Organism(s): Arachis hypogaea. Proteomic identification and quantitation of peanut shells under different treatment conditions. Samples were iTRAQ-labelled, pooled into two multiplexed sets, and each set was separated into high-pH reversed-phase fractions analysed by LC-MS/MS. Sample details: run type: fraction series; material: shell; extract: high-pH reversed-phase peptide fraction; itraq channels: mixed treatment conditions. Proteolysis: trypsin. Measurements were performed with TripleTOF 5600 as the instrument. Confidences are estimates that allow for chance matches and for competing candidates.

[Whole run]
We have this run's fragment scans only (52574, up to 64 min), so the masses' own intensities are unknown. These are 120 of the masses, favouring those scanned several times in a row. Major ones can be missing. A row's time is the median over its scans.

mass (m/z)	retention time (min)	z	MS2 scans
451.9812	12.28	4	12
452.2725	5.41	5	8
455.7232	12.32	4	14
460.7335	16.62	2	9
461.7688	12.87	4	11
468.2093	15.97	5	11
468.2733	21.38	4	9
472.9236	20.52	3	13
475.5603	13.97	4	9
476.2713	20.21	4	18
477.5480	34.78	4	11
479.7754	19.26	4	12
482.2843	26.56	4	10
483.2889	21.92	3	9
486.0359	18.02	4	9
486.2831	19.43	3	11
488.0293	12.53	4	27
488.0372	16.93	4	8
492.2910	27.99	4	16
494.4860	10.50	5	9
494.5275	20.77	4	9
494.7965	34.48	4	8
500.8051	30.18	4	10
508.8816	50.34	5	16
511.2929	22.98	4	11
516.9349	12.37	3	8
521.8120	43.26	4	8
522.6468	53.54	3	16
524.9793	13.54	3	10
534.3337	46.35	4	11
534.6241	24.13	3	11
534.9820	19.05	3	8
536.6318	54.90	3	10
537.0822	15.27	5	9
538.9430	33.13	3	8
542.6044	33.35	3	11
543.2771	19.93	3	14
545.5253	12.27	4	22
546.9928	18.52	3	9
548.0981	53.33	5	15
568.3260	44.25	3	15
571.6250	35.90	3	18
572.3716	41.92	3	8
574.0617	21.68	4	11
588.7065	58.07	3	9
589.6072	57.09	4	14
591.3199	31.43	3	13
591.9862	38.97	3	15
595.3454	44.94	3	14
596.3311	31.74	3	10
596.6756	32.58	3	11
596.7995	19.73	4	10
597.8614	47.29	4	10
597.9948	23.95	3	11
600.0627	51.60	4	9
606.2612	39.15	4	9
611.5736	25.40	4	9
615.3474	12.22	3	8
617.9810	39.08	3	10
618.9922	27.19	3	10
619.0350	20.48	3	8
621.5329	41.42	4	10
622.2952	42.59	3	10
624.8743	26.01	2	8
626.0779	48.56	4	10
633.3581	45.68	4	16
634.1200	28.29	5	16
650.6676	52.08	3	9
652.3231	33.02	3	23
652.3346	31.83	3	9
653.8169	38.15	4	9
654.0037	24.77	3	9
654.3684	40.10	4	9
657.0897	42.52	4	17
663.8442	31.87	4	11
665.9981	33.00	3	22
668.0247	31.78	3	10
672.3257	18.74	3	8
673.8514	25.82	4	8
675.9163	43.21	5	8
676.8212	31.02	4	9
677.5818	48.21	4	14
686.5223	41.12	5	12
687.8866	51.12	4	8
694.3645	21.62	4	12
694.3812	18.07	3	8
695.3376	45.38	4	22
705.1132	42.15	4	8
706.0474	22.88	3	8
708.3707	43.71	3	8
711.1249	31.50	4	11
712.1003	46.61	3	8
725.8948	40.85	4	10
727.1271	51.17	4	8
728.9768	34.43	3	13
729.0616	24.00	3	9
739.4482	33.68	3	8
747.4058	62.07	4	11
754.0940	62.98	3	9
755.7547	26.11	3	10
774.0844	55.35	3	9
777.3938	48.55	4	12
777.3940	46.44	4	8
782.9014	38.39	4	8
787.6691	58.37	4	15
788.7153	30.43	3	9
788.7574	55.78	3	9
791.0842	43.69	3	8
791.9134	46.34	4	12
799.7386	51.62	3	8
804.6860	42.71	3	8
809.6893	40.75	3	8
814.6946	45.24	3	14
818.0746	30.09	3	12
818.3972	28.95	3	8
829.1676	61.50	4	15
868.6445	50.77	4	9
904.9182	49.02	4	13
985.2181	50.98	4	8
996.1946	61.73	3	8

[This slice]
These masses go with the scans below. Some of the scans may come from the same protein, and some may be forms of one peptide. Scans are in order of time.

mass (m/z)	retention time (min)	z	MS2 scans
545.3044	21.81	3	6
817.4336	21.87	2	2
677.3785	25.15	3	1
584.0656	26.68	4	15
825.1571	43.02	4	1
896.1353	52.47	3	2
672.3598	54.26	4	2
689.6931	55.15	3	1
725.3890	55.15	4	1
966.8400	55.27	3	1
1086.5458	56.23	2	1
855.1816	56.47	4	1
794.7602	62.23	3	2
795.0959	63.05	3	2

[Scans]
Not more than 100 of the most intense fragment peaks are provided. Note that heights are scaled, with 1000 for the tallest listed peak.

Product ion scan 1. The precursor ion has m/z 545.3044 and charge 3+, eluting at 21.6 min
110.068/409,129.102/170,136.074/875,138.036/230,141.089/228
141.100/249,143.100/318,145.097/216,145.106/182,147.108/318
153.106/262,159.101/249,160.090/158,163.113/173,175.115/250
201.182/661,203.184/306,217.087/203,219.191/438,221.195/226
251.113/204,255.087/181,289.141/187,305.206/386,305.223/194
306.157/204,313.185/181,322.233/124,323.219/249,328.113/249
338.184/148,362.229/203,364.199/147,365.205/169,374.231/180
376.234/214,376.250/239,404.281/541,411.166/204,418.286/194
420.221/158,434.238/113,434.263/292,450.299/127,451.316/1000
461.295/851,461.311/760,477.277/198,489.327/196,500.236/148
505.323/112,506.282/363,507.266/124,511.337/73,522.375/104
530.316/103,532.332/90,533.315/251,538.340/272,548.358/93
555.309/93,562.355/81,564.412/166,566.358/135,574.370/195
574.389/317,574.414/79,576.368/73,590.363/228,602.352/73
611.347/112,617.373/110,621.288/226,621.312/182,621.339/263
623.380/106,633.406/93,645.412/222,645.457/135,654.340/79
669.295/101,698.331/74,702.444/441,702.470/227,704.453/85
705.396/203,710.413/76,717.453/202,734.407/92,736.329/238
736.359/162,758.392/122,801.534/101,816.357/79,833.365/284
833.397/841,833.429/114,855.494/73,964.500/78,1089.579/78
Interpreted peaks: 306.157 (y2 +MR) | 506.282 (y4 +TV) | 621.312 (y5 +D) | 736.329 (y6 +D) | 833.397 (y7 +P) | 404.281 (b1 +(itraq8)-V) | 461.295 (b2 +G) | 574.389 (b3 +I) | 645.412 (b4 +A) | 702.444 (b5 +G) | 816.357 (y7-NH3)
Possible peptides:
- (itraq8)-VGIAGVPDDTVMR | confident, 99%
Source protein: Phosphoinositide phospholipase C (Ahy_B10g102637, A0A444X231)

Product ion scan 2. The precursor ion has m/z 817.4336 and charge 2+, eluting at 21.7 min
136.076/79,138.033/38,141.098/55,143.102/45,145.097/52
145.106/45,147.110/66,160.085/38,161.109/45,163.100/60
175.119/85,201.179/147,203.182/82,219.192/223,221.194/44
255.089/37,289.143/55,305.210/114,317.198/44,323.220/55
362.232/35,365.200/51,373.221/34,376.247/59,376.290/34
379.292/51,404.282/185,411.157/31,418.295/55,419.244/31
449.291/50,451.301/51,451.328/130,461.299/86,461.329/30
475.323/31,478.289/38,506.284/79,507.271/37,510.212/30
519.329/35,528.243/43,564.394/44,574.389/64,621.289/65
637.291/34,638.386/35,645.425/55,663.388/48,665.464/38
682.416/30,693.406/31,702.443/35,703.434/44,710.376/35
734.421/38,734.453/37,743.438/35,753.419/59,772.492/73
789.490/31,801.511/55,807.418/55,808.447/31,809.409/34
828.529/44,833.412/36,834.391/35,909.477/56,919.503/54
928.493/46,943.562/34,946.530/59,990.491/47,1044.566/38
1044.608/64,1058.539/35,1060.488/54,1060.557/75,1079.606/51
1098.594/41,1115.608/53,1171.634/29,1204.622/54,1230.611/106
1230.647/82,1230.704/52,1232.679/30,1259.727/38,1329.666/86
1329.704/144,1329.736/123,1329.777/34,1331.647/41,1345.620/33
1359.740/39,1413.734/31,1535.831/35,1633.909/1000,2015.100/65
The same neutral mass as scan 1, in a different charge state and at about the same time. The peaks in common include scan 1's b1, b2, b3, b4, b5 and y4.
Interpreted peaks: 175.119 (y1 +R) | 506.284 (y4 +TVM) | 1060.488 (y10) | 1230.611 (y12 +GI) | 404.282 (b1 +(itraq8)-V) | 461.299 (b2 +G) | 574.389 (b3 +I) | 645.425 (b4 +A) | 702.443 (b5 +G) | 801.511 (b6 +V) | 376.290 (a1) | 808.447 (parent-H2O 2+) | 305.210 (cleaved tag)
Possible peptides:
- (itraq8)-VGIAGVPDDTVMR | probable, 90%
Source protein: Phosphoinositide phospholipase C (Ahy_B10g102637, A0A444X231)

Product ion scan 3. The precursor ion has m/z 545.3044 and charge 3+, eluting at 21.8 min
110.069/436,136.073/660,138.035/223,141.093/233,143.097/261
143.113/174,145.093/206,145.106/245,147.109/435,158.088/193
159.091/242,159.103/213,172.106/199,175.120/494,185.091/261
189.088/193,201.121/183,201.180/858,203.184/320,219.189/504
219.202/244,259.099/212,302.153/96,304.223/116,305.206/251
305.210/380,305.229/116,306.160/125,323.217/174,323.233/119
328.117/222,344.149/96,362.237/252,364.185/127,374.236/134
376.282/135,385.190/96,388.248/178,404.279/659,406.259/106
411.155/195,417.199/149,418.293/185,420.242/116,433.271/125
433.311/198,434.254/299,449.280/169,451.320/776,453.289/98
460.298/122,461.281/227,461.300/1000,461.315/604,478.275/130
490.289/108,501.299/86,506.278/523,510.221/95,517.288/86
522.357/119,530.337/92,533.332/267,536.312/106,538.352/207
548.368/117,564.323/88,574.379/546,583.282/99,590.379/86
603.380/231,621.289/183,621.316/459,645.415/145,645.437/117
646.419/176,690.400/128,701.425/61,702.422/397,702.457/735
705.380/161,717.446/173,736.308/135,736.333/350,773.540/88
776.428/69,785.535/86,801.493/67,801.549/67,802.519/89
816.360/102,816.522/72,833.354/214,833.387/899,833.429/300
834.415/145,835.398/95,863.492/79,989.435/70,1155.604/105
The same precursor as scan 1 and at about the same time. Shared peaks include scan 1's b2, b3, b4, b5, y2, y4, y6 and y7.
Interpreted peaks: 175.120 (y1 +R) | 306.160 (y2 +M) | 506.278 (y4 +TV) | 736.333 (y6 +DD) | 833.387 (y7 +P) | 417.199 (y7 2+) | 404.279 (b1 +(itraq8)-V) | 461.300 (b2 +G) | 574.379 (b3 +I) | 645.415 (b4 +A) | 702.457 (b5 +G) | 302.153 (y5-H2O 2+) | 816.360 (y7-NH3) | 1155.604 (y11-H2O) | 376.282 (a1) | 433.311 (a2) | 328.117 (int. PDD)
Possible peptides:
- (itraq8)-VGIAGVPDDTVMR | confident, 99%
Source protein: Phosphoinositide phospholipase C (Ahy_B10g102637, A0A444X231)

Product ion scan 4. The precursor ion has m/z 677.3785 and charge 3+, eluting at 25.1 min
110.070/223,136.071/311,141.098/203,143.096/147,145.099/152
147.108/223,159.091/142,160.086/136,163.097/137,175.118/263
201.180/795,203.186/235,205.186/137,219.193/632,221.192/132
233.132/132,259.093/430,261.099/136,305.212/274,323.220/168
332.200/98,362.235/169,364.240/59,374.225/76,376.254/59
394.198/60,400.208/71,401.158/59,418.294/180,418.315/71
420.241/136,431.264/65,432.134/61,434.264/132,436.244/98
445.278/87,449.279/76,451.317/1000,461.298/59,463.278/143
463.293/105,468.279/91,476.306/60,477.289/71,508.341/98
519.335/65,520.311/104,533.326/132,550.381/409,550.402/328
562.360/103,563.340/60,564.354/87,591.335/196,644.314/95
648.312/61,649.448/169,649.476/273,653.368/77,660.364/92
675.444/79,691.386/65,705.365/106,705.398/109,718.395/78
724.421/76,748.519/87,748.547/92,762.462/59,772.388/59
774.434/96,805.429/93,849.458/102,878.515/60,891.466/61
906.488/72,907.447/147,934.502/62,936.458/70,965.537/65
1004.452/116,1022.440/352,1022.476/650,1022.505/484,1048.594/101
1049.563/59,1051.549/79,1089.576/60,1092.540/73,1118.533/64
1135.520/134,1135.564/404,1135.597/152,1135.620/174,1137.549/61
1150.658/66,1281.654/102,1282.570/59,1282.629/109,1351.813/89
Interpreted peaks: 451.317 (y1 +K(itraq8)) | 550.381 (y2 +V) | 649.448 (y3 +V) | 748.519 (y4 +V) | 562.360 (y7 2+ +DLF) | 362.235 (b1 +(itraq8)-G) | 463.278 (b2 +T) | 591.335 (b3 +Q) | 907.447 (b6 +NSD) | 1022.476 (b7 +D) | 1135.564 (b8 +L) | 1282.629 (b9 +F) | 445.278 (b2-H2O) | 1004.452 (b7-H2O) | 1118.533 (b8-NH3) | 563.340 (a3) | 432.134 (int. NSDD) | 305.212 (cleaved tag)
Possible peptides:
- (itraq8)-GTQNSDDLFVVVK(itraq8) | confident, 99%
Source protein: Isomerase (Ahy_A02g006096, A0A445E971)

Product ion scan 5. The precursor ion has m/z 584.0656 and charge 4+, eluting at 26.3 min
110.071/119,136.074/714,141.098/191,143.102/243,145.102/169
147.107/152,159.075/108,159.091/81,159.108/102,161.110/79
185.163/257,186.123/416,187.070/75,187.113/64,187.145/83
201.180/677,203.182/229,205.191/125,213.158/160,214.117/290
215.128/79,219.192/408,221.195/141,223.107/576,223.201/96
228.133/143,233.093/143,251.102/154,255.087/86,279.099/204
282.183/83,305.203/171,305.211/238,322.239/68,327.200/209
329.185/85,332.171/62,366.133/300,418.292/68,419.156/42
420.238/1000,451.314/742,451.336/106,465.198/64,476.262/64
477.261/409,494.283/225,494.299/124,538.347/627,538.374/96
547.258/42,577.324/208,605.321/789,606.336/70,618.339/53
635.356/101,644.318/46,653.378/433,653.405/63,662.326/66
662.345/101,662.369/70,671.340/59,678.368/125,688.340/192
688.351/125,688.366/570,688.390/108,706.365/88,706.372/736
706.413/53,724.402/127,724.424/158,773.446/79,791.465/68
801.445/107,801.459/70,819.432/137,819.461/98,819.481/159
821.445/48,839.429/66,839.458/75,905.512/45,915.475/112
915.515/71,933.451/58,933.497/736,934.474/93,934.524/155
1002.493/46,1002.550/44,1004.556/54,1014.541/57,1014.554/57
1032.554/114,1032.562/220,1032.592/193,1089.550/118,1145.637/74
Interpreted peaks: nothing assigned
Possible peptides: no confident match

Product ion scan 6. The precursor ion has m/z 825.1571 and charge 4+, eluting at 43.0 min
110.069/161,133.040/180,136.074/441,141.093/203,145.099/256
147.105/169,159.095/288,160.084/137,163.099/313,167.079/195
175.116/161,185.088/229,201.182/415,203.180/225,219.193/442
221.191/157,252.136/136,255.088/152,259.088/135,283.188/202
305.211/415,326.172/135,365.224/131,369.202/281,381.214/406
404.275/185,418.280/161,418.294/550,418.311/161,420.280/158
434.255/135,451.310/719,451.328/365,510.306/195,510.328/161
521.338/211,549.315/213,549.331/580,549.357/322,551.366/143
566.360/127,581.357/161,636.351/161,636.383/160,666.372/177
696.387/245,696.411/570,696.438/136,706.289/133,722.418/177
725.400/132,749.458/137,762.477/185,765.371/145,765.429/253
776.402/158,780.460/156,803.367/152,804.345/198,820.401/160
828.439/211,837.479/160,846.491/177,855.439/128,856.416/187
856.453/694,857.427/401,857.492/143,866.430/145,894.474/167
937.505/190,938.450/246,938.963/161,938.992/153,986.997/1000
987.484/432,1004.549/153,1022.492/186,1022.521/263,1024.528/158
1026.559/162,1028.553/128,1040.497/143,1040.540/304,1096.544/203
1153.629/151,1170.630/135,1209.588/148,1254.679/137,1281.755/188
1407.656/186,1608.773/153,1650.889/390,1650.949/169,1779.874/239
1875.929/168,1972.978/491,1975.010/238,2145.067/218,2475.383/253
Interpreted peaks: 451.310 (y1 +K(itraq8)) | 1170.630 (y7) | 1608.773 (y10 +C(cam)YD) | 1875.929 (y13 +PGL) | 938.450 (y13 2+) | 1972.978 (y14 +P) | 986.997 (y14 2+) | 1022.521 (y15 2+ +A) | 2145.067 (y16 +T) | 418.294 (b1 +(itraq8)-L) | 549.331 (b2 +M) | 696.411 (b3 +F) | 856.453 (b4 +C(cam)) | 1040.540 (b6 +PS) | 549.315 (y2-NH3) | 1153.629 (y7-NH3) | 521.338 (a2) | 828.439 (a4) | 252.136 (int. PPG) | 706.289 (int. PGLC(cam)YD) | 136.074 (imm Y)
Possible peptides:
- (itraq8)-LMFC(cam)PSITAPPGLC(cam)YDIGRYDDK(itraq8) | confident, 99%
Source protein: Uncharacterized protein (Ahy_A05g023774, A0A445D4G8)

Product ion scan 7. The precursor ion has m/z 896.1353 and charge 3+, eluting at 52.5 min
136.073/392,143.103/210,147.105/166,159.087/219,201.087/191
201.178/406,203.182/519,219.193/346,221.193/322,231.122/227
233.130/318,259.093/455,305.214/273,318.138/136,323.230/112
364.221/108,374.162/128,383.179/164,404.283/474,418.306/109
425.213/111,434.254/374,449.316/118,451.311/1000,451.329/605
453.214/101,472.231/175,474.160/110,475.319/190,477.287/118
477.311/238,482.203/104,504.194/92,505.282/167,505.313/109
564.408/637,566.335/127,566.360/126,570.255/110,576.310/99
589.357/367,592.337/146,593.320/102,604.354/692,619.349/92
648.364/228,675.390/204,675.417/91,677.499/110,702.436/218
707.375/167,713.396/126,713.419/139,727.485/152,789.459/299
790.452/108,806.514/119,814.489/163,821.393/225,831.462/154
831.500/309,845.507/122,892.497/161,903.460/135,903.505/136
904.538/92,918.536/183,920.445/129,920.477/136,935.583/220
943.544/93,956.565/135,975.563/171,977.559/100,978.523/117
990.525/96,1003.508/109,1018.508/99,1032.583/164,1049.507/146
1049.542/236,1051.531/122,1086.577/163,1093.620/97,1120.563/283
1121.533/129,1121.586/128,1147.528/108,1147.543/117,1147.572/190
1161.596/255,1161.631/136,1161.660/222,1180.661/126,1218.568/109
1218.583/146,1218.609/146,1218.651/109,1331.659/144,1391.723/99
Interpreted peaks: 451.311 (y1 +K(itraq8)) | 564.408 (y2 +L) | 814.489 (y4 +SY) | 943.544 (y5 +E) | 892.497 (y13 2+) | 434.254 (b1 +(itraq8)-E) | 505.282 (b2 +A) | 604.354 (b3 +V) | 675.390 (b4 +A) | 903.460 (b6 +NN) | 1018.508 (b7 +N(deam)) | 1147.543 (b8 +E) | 1218.583 (b9 +A) | 1331.659 (b10 +I) | 477.287 (a2) | 136.073 (imm Y)
Possible peptides:
- (itraq8)-EAVANNN(deam)EAIVAELESYLK(itraq8) | possible, 40%
- (itraq8)-EAVANN(deam)NEAIVAELESYLK(itraq8) | unlikely, 35%
- (itraq8)-EAVAN(deam)NNEAIVAELESYLK(itraq8) | unlikely, 20%
The site of the modification is ambiguous.
Source protein: GrpE protein homolog (Ahy_B06g083845, A0A444YQR0)

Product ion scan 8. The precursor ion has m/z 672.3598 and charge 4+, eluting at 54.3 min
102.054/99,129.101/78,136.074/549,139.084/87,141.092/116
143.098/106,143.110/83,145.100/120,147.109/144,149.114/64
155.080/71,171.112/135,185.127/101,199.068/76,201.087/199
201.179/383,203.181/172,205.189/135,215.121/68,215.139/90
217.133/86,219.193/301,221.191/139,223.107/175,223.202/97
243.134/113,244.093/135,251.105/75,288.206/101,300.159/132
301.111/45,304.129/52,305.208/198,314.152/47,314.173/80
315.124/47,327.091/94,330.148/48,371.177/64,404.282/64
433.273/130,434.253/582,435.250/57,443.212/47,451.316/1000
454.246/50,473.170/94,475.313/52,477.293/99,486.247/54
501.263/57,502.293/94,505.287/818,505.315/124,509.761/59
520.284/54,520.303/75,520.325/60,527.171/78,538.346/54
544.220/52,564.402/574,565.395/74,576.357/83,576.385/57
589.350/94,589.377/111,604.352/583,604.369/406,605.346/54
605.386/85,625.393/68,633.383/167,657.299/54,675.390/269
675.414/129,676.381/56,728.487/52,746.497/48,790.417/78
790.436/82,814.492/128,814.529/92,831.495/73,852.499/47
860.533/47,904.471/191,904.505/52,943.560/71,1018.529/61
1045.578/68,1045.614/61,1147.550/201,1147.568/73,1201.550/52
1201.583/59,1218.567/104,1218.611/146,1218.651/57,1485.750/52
Interpreted peaks: 451.316 (y1 +K(itraq8)) | 564.402 (y2 +L) | 814.492 (y4 +SY) | 434.253 (b1 +(itraq8)-E) | 505.287 (b2 +A) | 604.369 (b3 +V) | 675.390 (b4 +A) | 790.417 (b5 +N(deam)) | 904.471 (b6 +N) | 1018.529 (b7 +N) | 1147.550 (b8 +E) | 1218.611 (b9 +A) | 520.303 (y6-NH3 2+) | 1201.550 (b9-NH3) | 477.293 (a2) | 576.357 (a3) | 301.111 (int. AN(deam)N) | 443.212 (int. AELE) | 102.054 (imm E) | 136.074 (imm Y)
Possible peptides:
- (itraq8)-EAVAN(deam)NNEAIVAELESYLK(itraq8) | likely, 80%
- (itraq8)-EAVANN(deam)NEAIVAELESYLK(itraq8) | unlikely, 15%
The site of the modification is ambiguous.
Source protein: GrpE protein homolog (Ahy_B06g083845, A0A444YQR0)

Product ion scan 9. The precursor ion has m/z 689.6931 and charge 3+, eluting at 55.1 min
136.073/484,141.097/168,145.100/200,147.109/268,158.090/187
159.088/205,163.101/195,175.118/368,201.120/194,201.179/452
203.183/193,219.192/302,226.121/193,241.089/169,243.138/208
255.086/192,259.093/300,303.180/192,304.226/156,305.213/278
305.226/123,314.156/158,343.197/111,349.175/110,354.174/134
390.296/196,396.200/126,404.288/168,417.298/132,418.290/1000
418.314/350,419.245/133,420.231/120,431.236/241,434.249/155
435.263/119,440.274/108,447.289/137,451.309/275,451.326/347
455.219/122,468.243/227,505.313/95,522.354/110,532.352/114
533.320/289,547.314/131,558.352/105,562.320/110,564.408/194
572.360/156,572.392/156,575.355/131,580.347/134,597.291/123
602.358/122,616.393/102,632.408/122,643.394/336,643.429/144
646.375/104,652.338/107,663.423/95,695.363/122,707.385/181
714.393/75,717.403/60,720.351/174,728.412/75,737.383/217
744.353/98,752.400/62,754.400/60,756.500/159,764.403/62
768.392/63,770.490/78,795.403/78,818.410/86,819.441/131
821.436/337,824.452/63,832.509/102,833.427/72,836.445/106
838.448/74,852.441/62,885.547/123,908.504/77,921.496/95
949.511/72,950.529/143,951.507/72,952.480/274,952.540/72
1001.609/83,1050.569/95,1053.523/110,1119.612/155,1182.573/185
Interpreted peaks: 175.118 (y1 +R) | 303.180 (y2 +Q) | 431.236 (y3 +Q) | 707.385 (y5 +YL) | 821.436 (y6 +N) | 952.480 (y7 +M) | 1053.523 (y8 +T) | 1182.573 (y9 +E) | 418.290 (b1 +(itraq8)-L) | 572.360 (b3 +PG) | 756.500 (b5 +AL) | 885.547 (b6 +E) | 158.090 (y1-NH3) | 390.296 (a1) | 226.121 (int. PGA) | 597.291 (int. PGALEE) | 136.073 (imm Y) | 305.213 (cleaved tag)
Possible peptides:
- (itraq8)-LPGALEETMNYLQQR | confident, 99%
Source protein: dolichyl-phosphate beta-glucosyltransferase (Ahy_A04g017159, A0A445DA79)

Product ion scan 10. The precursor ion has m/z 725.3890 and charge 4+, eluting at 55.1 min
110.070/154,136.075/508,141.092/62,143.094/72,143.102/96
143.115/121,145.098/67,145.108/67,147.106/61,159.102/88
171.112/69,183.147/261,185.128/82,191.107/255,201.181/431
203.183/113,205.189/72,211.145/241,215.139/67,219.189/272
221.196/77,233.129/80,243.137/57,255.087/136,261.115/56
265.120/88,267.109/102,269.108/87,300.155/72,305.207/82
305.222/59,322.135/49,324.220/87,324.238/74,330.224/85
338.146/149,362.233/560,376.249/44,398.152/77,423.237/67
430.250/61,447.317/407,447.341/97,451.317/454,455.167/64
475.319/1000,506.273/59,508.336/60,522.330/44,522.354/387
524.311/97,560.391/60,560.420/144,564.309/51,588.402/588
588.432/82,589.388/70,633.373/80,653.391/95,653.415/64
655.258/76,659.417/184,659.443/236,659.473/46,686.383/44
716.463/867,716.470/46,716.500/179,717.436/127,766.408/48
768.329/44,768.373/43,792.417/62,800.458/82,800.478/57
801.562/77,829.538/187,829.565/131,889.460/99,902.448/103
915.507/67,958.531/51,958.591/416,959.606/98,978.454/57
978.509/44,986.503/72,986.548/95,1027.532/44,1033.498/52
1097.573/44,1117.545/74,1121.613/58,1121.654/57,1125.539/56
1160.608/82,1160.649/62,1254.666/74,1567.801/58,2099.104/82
Interpreted peaks: 451.317 (y1 +K(itraq8)) | 522.354 (y2 +A) | 653.391 (y3 +M) | 800.458 (y4 +F) | 915.507 (y5 +D) | 1567.801 (y11) | 889.460 (y13 2+ +PL) | 362.233 (b1 +(itraq8)-G) | 475.319 (b2 +L) | 588.402 (b3 +I) | 659.443 (b4 +A) | 716.463 (b5 +G) | 829.538 (b6 +I) | 958.591 (b7 +E) | 1121.654 (b8 +Y) | 2099.104 (b17) | 447.317 (a2) | 171.112 (int. GI) | 183.147 (int. PL-CO) | 185.128 (int. IA) | 211.145 (int. PL) | 267.109 (int. EH) | 269.108 (int. HM) | 300.155 (int. GIE) | 338.146 (int. AEH) | 455.167 (int. HMAD) | 524.311 (int. PLLAE) | 110.070 (imm H) | 136.075 (imm Y)
Possible peptides:
- (itraq8)-GLIAGIEYPLLAEHMADFMAK(itraq8) | confident, 99%
Source protein: S-methyl-5-thioribose kinase (Ahy_B09g099973, A0A444XWE9)

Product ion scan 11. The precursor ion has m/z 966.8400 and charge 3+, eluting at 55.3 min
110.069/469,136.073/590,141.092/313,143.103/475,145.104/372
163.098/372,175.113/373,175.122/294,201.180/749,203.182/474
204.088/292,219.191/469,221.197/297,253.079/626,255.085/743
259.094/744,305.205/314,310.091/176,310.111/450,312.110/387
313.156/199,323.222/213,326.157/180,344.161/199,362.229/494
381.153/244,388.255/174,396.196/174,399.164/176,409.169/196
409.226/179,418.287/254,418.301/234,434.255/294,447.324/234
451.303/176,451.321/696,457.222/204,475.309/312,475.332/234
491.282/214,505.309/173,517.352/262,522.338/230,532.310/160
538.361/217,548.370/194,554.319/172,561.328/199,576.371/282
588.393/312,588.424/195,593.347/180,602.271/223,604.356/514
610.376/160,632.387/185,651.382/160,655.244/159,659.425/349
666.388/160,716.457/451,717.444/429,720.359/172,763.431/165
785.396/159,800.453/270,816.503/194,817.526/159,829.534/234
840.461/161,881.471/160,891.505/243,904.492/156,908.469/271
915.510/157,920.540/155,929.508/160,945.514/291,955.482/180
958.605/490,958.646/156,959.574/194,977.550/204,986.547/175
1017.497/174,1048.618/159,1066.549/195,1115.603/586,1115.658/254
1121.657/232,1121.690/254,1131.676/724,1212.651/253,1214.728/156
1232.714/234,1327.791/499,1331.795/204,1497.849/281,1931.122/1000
The same neutral mass as scan 10, in a different charge state and at about the same time. Shared peaks include scan 10's b2, b3, b5, b6, b7, b8, y1 and y4.
Interpreted peaks: 451.321 (y1 +K(itraq8)) | 800.453 (y4 +FMA) | 986.547 (y6 +AD) | 1212.651 (y19 2+) | 362.229 (b1 +(itraq8)-G) | 475.309 (b2 +L) | 588.393 (b3 +I) | 716.457 (b5 +AG) | 829.534 (b6 +I) | 958.605 (b7 +E) | 1121.657 (b8 +Y) | 1331.795 (b10 +PL) | 891.505 (b14 2+) | 447.324 (a2) | 110.069 (imm H) | 136.073 (imm Y)
Possible peptides:
- (itraq8)-GLIAGIEYPLLAEHMADFMAK(itraq8) | confident, 99%
Source protein: S-methyl-5-thioribose kinase (Ahy_B09g099973, A0A444XWE9)

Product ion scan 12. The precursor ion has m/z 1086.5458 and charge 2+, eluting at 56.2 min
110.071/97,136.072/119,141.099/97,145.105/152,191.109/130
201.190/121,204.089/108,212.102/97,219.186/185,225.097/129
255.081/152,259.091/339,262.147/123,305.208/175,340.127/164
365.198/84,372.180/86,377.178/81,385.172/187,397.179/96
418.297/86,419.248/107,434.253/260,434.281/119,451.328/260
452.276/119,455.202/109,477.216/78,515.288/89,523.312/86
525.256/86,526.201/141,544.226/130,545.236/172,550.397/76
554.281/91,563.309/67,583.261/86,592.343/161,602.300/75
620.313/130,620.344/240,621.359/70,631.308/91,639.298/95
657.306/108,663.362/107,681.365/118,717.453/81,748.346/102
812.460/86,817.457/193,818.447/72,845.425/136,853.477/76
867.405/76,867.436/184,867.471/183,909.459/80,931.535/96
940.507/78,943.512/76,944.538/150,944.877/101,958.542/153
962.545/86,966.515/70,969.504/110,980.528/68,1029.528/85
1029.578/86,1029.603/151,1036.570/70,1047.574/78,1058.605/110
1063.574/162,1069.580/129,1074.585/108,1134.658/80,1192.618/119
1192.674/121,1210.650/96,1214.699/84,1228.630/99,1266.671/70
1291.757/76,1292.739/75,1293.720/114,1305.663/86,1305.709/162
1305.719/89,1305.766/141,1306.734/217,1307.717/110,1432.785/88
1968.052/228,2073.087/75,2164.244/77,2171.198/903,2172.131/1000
Interpreted peaks: 544.226 (y4) | 657.306 (y5 +I) | 867.436 (y7 +PL) | 980.528 (y8 +I) | 434.253 (b1 +(itraq8)-E) | 620.344 (b2 +W) | 958.542 (b5 +PQI) | 1029.578 (b6 +A) | 1192.618 (b7 +Y) | 1305.719 (b8 +I) | 1968.052 (b14) | 526.201 (y4-H2O) | 639.298 (y5-H2O) | 940.507 (b5-H2O) | 592.343 (a2) | 110.071 (imm H)
Possible peptides:
- (itraq8)-EWPQIAYIPLIHSDW | confident, 99%
Source protein: Disease resistance RPP13-like protein (Ahy_B01g051395, A0A445ALN7)

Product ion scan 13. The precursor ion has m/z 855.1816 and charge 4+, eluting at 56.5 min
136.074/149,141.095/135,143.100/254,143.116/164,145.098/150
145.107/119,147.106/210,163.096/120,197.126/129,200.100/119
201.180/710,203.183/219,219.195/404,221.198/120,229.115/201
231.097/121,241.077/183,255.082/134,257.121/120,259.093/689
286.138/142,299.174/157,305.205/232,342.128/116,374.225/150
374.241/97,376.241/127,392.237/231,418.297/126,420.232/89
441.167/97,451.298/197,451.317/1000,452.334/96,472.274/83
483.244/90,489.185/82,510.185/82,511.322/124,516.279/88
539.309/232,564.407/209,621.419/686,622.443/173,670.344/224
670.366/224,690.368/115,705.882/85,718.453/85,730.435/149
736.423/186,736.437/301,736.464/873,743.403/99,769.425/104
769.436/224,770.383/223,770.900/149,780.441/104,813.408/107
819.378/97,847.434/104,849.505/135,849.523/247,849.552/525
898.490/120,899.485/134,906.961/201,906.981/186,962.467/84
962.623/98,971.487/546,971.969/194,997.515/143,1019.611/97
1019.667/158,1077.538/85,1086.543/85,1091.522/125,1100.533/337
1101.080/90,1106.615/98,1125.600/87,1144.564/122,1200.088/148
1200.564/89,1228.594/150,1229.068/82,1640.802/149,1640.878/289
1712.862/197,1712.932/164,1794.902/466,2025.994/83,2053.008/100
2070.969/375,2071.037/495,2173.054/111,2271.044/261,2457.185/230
Interpreted peaks: 451.317 (y1 +K(itraq8)) | 564.407 (y2 +L) | 621.419 (y3 +G) | 736.464 (y4 +D) | 849.523 (y5 +I) | 962.623 (y6 +I) | 539.309 (b2 +(itraq8)-SF) | 670.344 (b3 +M) | 769.425 (b4 +V) | 997.515 (b6 +EV) | 1125.600 (b7 +Q) | 705.882 (b9 2+ +RE) | 770.383 (b10 2+ +E) | 1640.802 (b11 +T) | 906.961 (b13 2+ +AT) | 971.487 (b14 2+ +E) | 2070.969 (b15 +E) | 1100.533 (b16 2+ +E) | 2271.044 (b17 +A) | 1200.088 (b18 2+ +Q) | 1228.594 (b19 2+ +G) | 718.453 (y4-H2O) | 847.434 (b12-H2O 2+) | 1794.902 (b13-H2O) | 962.467 (b14-H2O 2+) | 2053.008 (b15-H2O) | 1091.522 (b16-H2O 2+) | 511.322 (a2) | 299.174 (int. QGI) | 489.185 (int. TEEE)
Possible peptides:
- (itraq8)-SFMVEVQREETATEEEAQGIIDGLK(itraq8) | confident, 99%
Source protein: Phosphoinositide phospholipase C (Ahy_B10g102637, A0A444X231)

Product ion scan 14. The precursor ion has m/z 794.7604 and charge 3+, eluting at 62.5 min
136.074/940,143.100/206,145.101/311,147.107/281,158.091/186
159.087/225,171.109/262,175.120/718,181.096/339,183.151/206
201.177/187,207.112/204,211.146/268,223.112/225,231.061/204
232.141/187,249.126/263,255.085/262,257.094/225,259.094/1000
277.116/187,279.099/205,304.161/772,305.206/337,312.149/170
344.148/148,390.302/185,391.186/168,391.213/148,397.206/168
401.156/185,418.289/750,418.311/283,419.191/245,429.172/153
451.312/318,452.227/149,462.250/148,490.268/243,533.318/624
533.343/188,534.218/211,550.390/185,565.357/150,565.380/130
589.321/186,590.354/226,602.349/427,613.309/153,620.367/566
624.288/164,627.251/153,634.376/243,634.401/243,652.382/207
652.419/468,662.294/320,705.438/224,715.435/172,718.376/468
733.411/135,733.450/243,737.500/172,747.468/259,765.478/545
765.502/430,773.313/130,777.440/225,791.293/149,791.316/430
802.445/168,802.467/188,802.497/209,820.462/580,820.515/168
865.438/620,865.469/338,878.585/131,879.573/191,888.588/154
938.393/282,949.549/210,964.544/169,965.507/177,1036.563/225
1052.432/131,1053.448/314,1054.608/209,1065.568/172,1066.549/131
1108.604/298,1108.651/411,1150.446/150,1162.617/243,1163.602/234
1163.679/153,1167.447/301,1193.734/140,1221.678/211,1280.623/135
Interpreted peaks: 175.120 (y1 +R) | 391.186 (y3 +TD) | 490.268 (y4 +V) | 589.321 (y5 +V) | 718.376 (y6 +E) | 865.438 (y7 +F) | 1065.568 (y9 +TV) | 1162.617 (y10 +P) | 418.289 (b1 +(itraq8)-L) | 565.357 (b2 +F) | 765.478 (b4 +SL) | 158.091 (y1-NH3) | 634.376 (b3-H2O) | 747.468 (b4-H2O) | 390.302 (a1)
Possible peptides:
- (itraq8)-LFSLINDLPTVFEVVTDR | confident, 99%
Source protein: PHD finger protein ALFIN-LIKE (Ahy_A04g019206, A0A445DFH3)

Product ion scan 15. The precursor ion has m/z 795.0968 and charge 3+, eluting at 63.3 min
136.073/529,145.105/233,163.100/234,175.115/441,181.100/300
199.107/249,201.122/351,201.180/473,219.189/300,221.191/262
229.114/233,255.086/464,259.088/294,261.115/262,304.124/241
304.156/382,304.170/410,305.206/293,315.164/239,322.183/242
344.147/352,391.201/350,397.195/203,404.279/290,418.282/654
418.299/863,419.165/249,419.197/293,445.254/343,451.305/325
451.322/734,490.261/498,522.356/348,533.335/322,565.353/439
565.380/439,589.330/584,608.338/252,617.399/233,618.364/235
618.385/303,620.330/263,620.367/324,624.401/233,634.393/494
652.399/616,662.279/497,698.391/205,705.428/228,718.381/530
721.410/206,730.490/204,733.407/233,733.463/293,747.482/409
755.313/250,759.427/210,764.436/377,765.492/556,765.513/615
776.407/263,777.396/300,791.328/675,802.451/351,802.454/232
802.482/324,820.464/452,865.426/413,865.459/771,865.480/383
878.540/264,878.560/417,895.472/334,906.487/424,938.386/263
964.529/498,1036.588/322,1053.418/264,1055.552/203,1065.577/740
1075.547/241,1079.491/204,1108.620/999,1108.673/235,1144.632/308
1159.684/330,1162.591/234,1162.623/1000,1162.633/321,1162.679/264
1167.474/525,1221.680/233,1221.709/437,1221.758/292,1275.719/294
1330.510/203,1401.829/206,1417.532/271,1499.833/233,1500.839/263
Relative to scan 14, this peptide measures about 1.01 Da heavier. The peaks in common include that scan's b1, b4, y4, y5, y6, y7, y9 and y10.
Interpreted peaks: 391.201 (y3 +TDR) | 490.261 (y4 +V) | 589.330 (y5 +V) | 718.381 (y6 +E) | 865.426 (y7 +F) | 1065.577 (y9 +TV) | 1162.623 (y10 +P) | 1275.719 (y11 +L) | 418.299 (b1 +(itraq8)-L) | 652.399 (b3 +FS) | 765.492 (b4 +L) | 878.560 (b5 +I) | 1108.620 (b7 +N(deam)D) | 1221.709 (b8 +L) | 634.393 (b3-H2O) | 747.482 (b4-H2O) | 1500.839 (b11-H2O) | 624.401 (a3) | 344.147 (int. IN(deam)D)
Possible peptides:
- (itraq8)-LFSLIN(deam)DLPTVFEVVTDR | probable, 95%
Source protein: PHD finger protein ALFIN-LIKE (Ahy_A04g019206, A0A445DFH3)

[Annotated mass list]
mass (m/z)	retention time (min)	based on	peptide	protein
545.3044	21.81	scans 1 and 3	(itraq8)-VGIAGVPDDTVMR	Phosphoinositide phospholipase C (A0A444X231)
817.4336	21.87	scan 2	(itraq8)-VGIAGVPDDTVMR	Phosphoinositide phospholipase C (A0A444X231)
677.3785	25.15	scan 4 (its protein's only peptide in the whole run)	(itraq8)-GTQNSDDLFVVVK(itraq8)	Isomerase (A0A445E971) (rests on one peptide)
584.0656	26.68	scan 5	unknown	-
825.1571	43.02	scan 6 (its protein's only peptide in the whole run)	(itraq8)-LMFC(cam)PSITAPPGLC(cam)YDIGRYDDK(itraq8)	Uncharacterized protein (A0A445D4G8) (rests on one peptide)
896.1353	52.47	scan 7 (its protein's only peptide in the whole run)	(itraq8)-EAVANNN(deam)EAIVAELESYLK(itraq8) (site uncertain)	GrpE protein homolog (A0A444YQR0) (rests on one peptide)
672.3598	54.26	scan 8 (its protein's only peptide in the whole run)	(itraq8)-EAVAN(deam)NNEAIVAELESYLK(itraq8) (site uncertain)	GrpE protein homolog (A0A444YQR0) (rests on one peptide)
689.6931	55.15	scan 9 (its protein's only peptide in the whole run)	(itraq8)-LPGALEETMNYLQQR	dolichyl-phosphate beta-glucosyltransferase (A0A445DA79) (rests on one peptide)
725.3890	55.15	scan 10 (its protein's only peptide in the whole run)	(itraq8)-GLIAGIEYPLLAEHMADFMAK(itraq8)	S-methyl-5-thioribose kinase (A0A444XWE9) (rests on one peptide)
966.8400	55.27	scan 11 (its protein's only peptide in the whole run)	(itraq8)-GLIAGIEYPLLAEHMADFMAK(itraq8)	S-methyl-5-thioribose kinase (A0A444XWE9) (rests on one peptide)
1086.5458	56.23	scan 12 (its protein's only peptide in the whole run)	(itraq8)-EWPQIAYIPLIHSDW	Disease resistance RPP13-like protein (A0A445ALN7) (rests on one peptide)
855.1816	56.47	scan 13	(itraq8)-SFMVEVQREETATEEEAQGIIDGLK(itraq8)	Phosphoinositide phospholipase C (A0A444X231)
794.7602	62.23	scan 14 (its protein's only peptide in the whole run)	(itraq8)-LFSLINDLPTVFEVVTDR	PHD finger protein ALFIN-LIKE (A0A445DFH3) (rests on one peptide)
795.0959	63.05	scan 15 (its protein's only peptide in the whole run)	(itraq8)-LFSLIN(deam)DLPTVFEVVTDR	PHD finger protein ALFIN-LIKE (A0A445DFH3) (rests on one peptide)

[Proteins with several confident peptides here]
- Scans 1, 2, 3 and 13: 2 peptides of Phosphoinositide phospholipase C (Ahy_B10g102637, A0A444X231). These scans cover residues 47-71 and 519-531 of its 615 residues.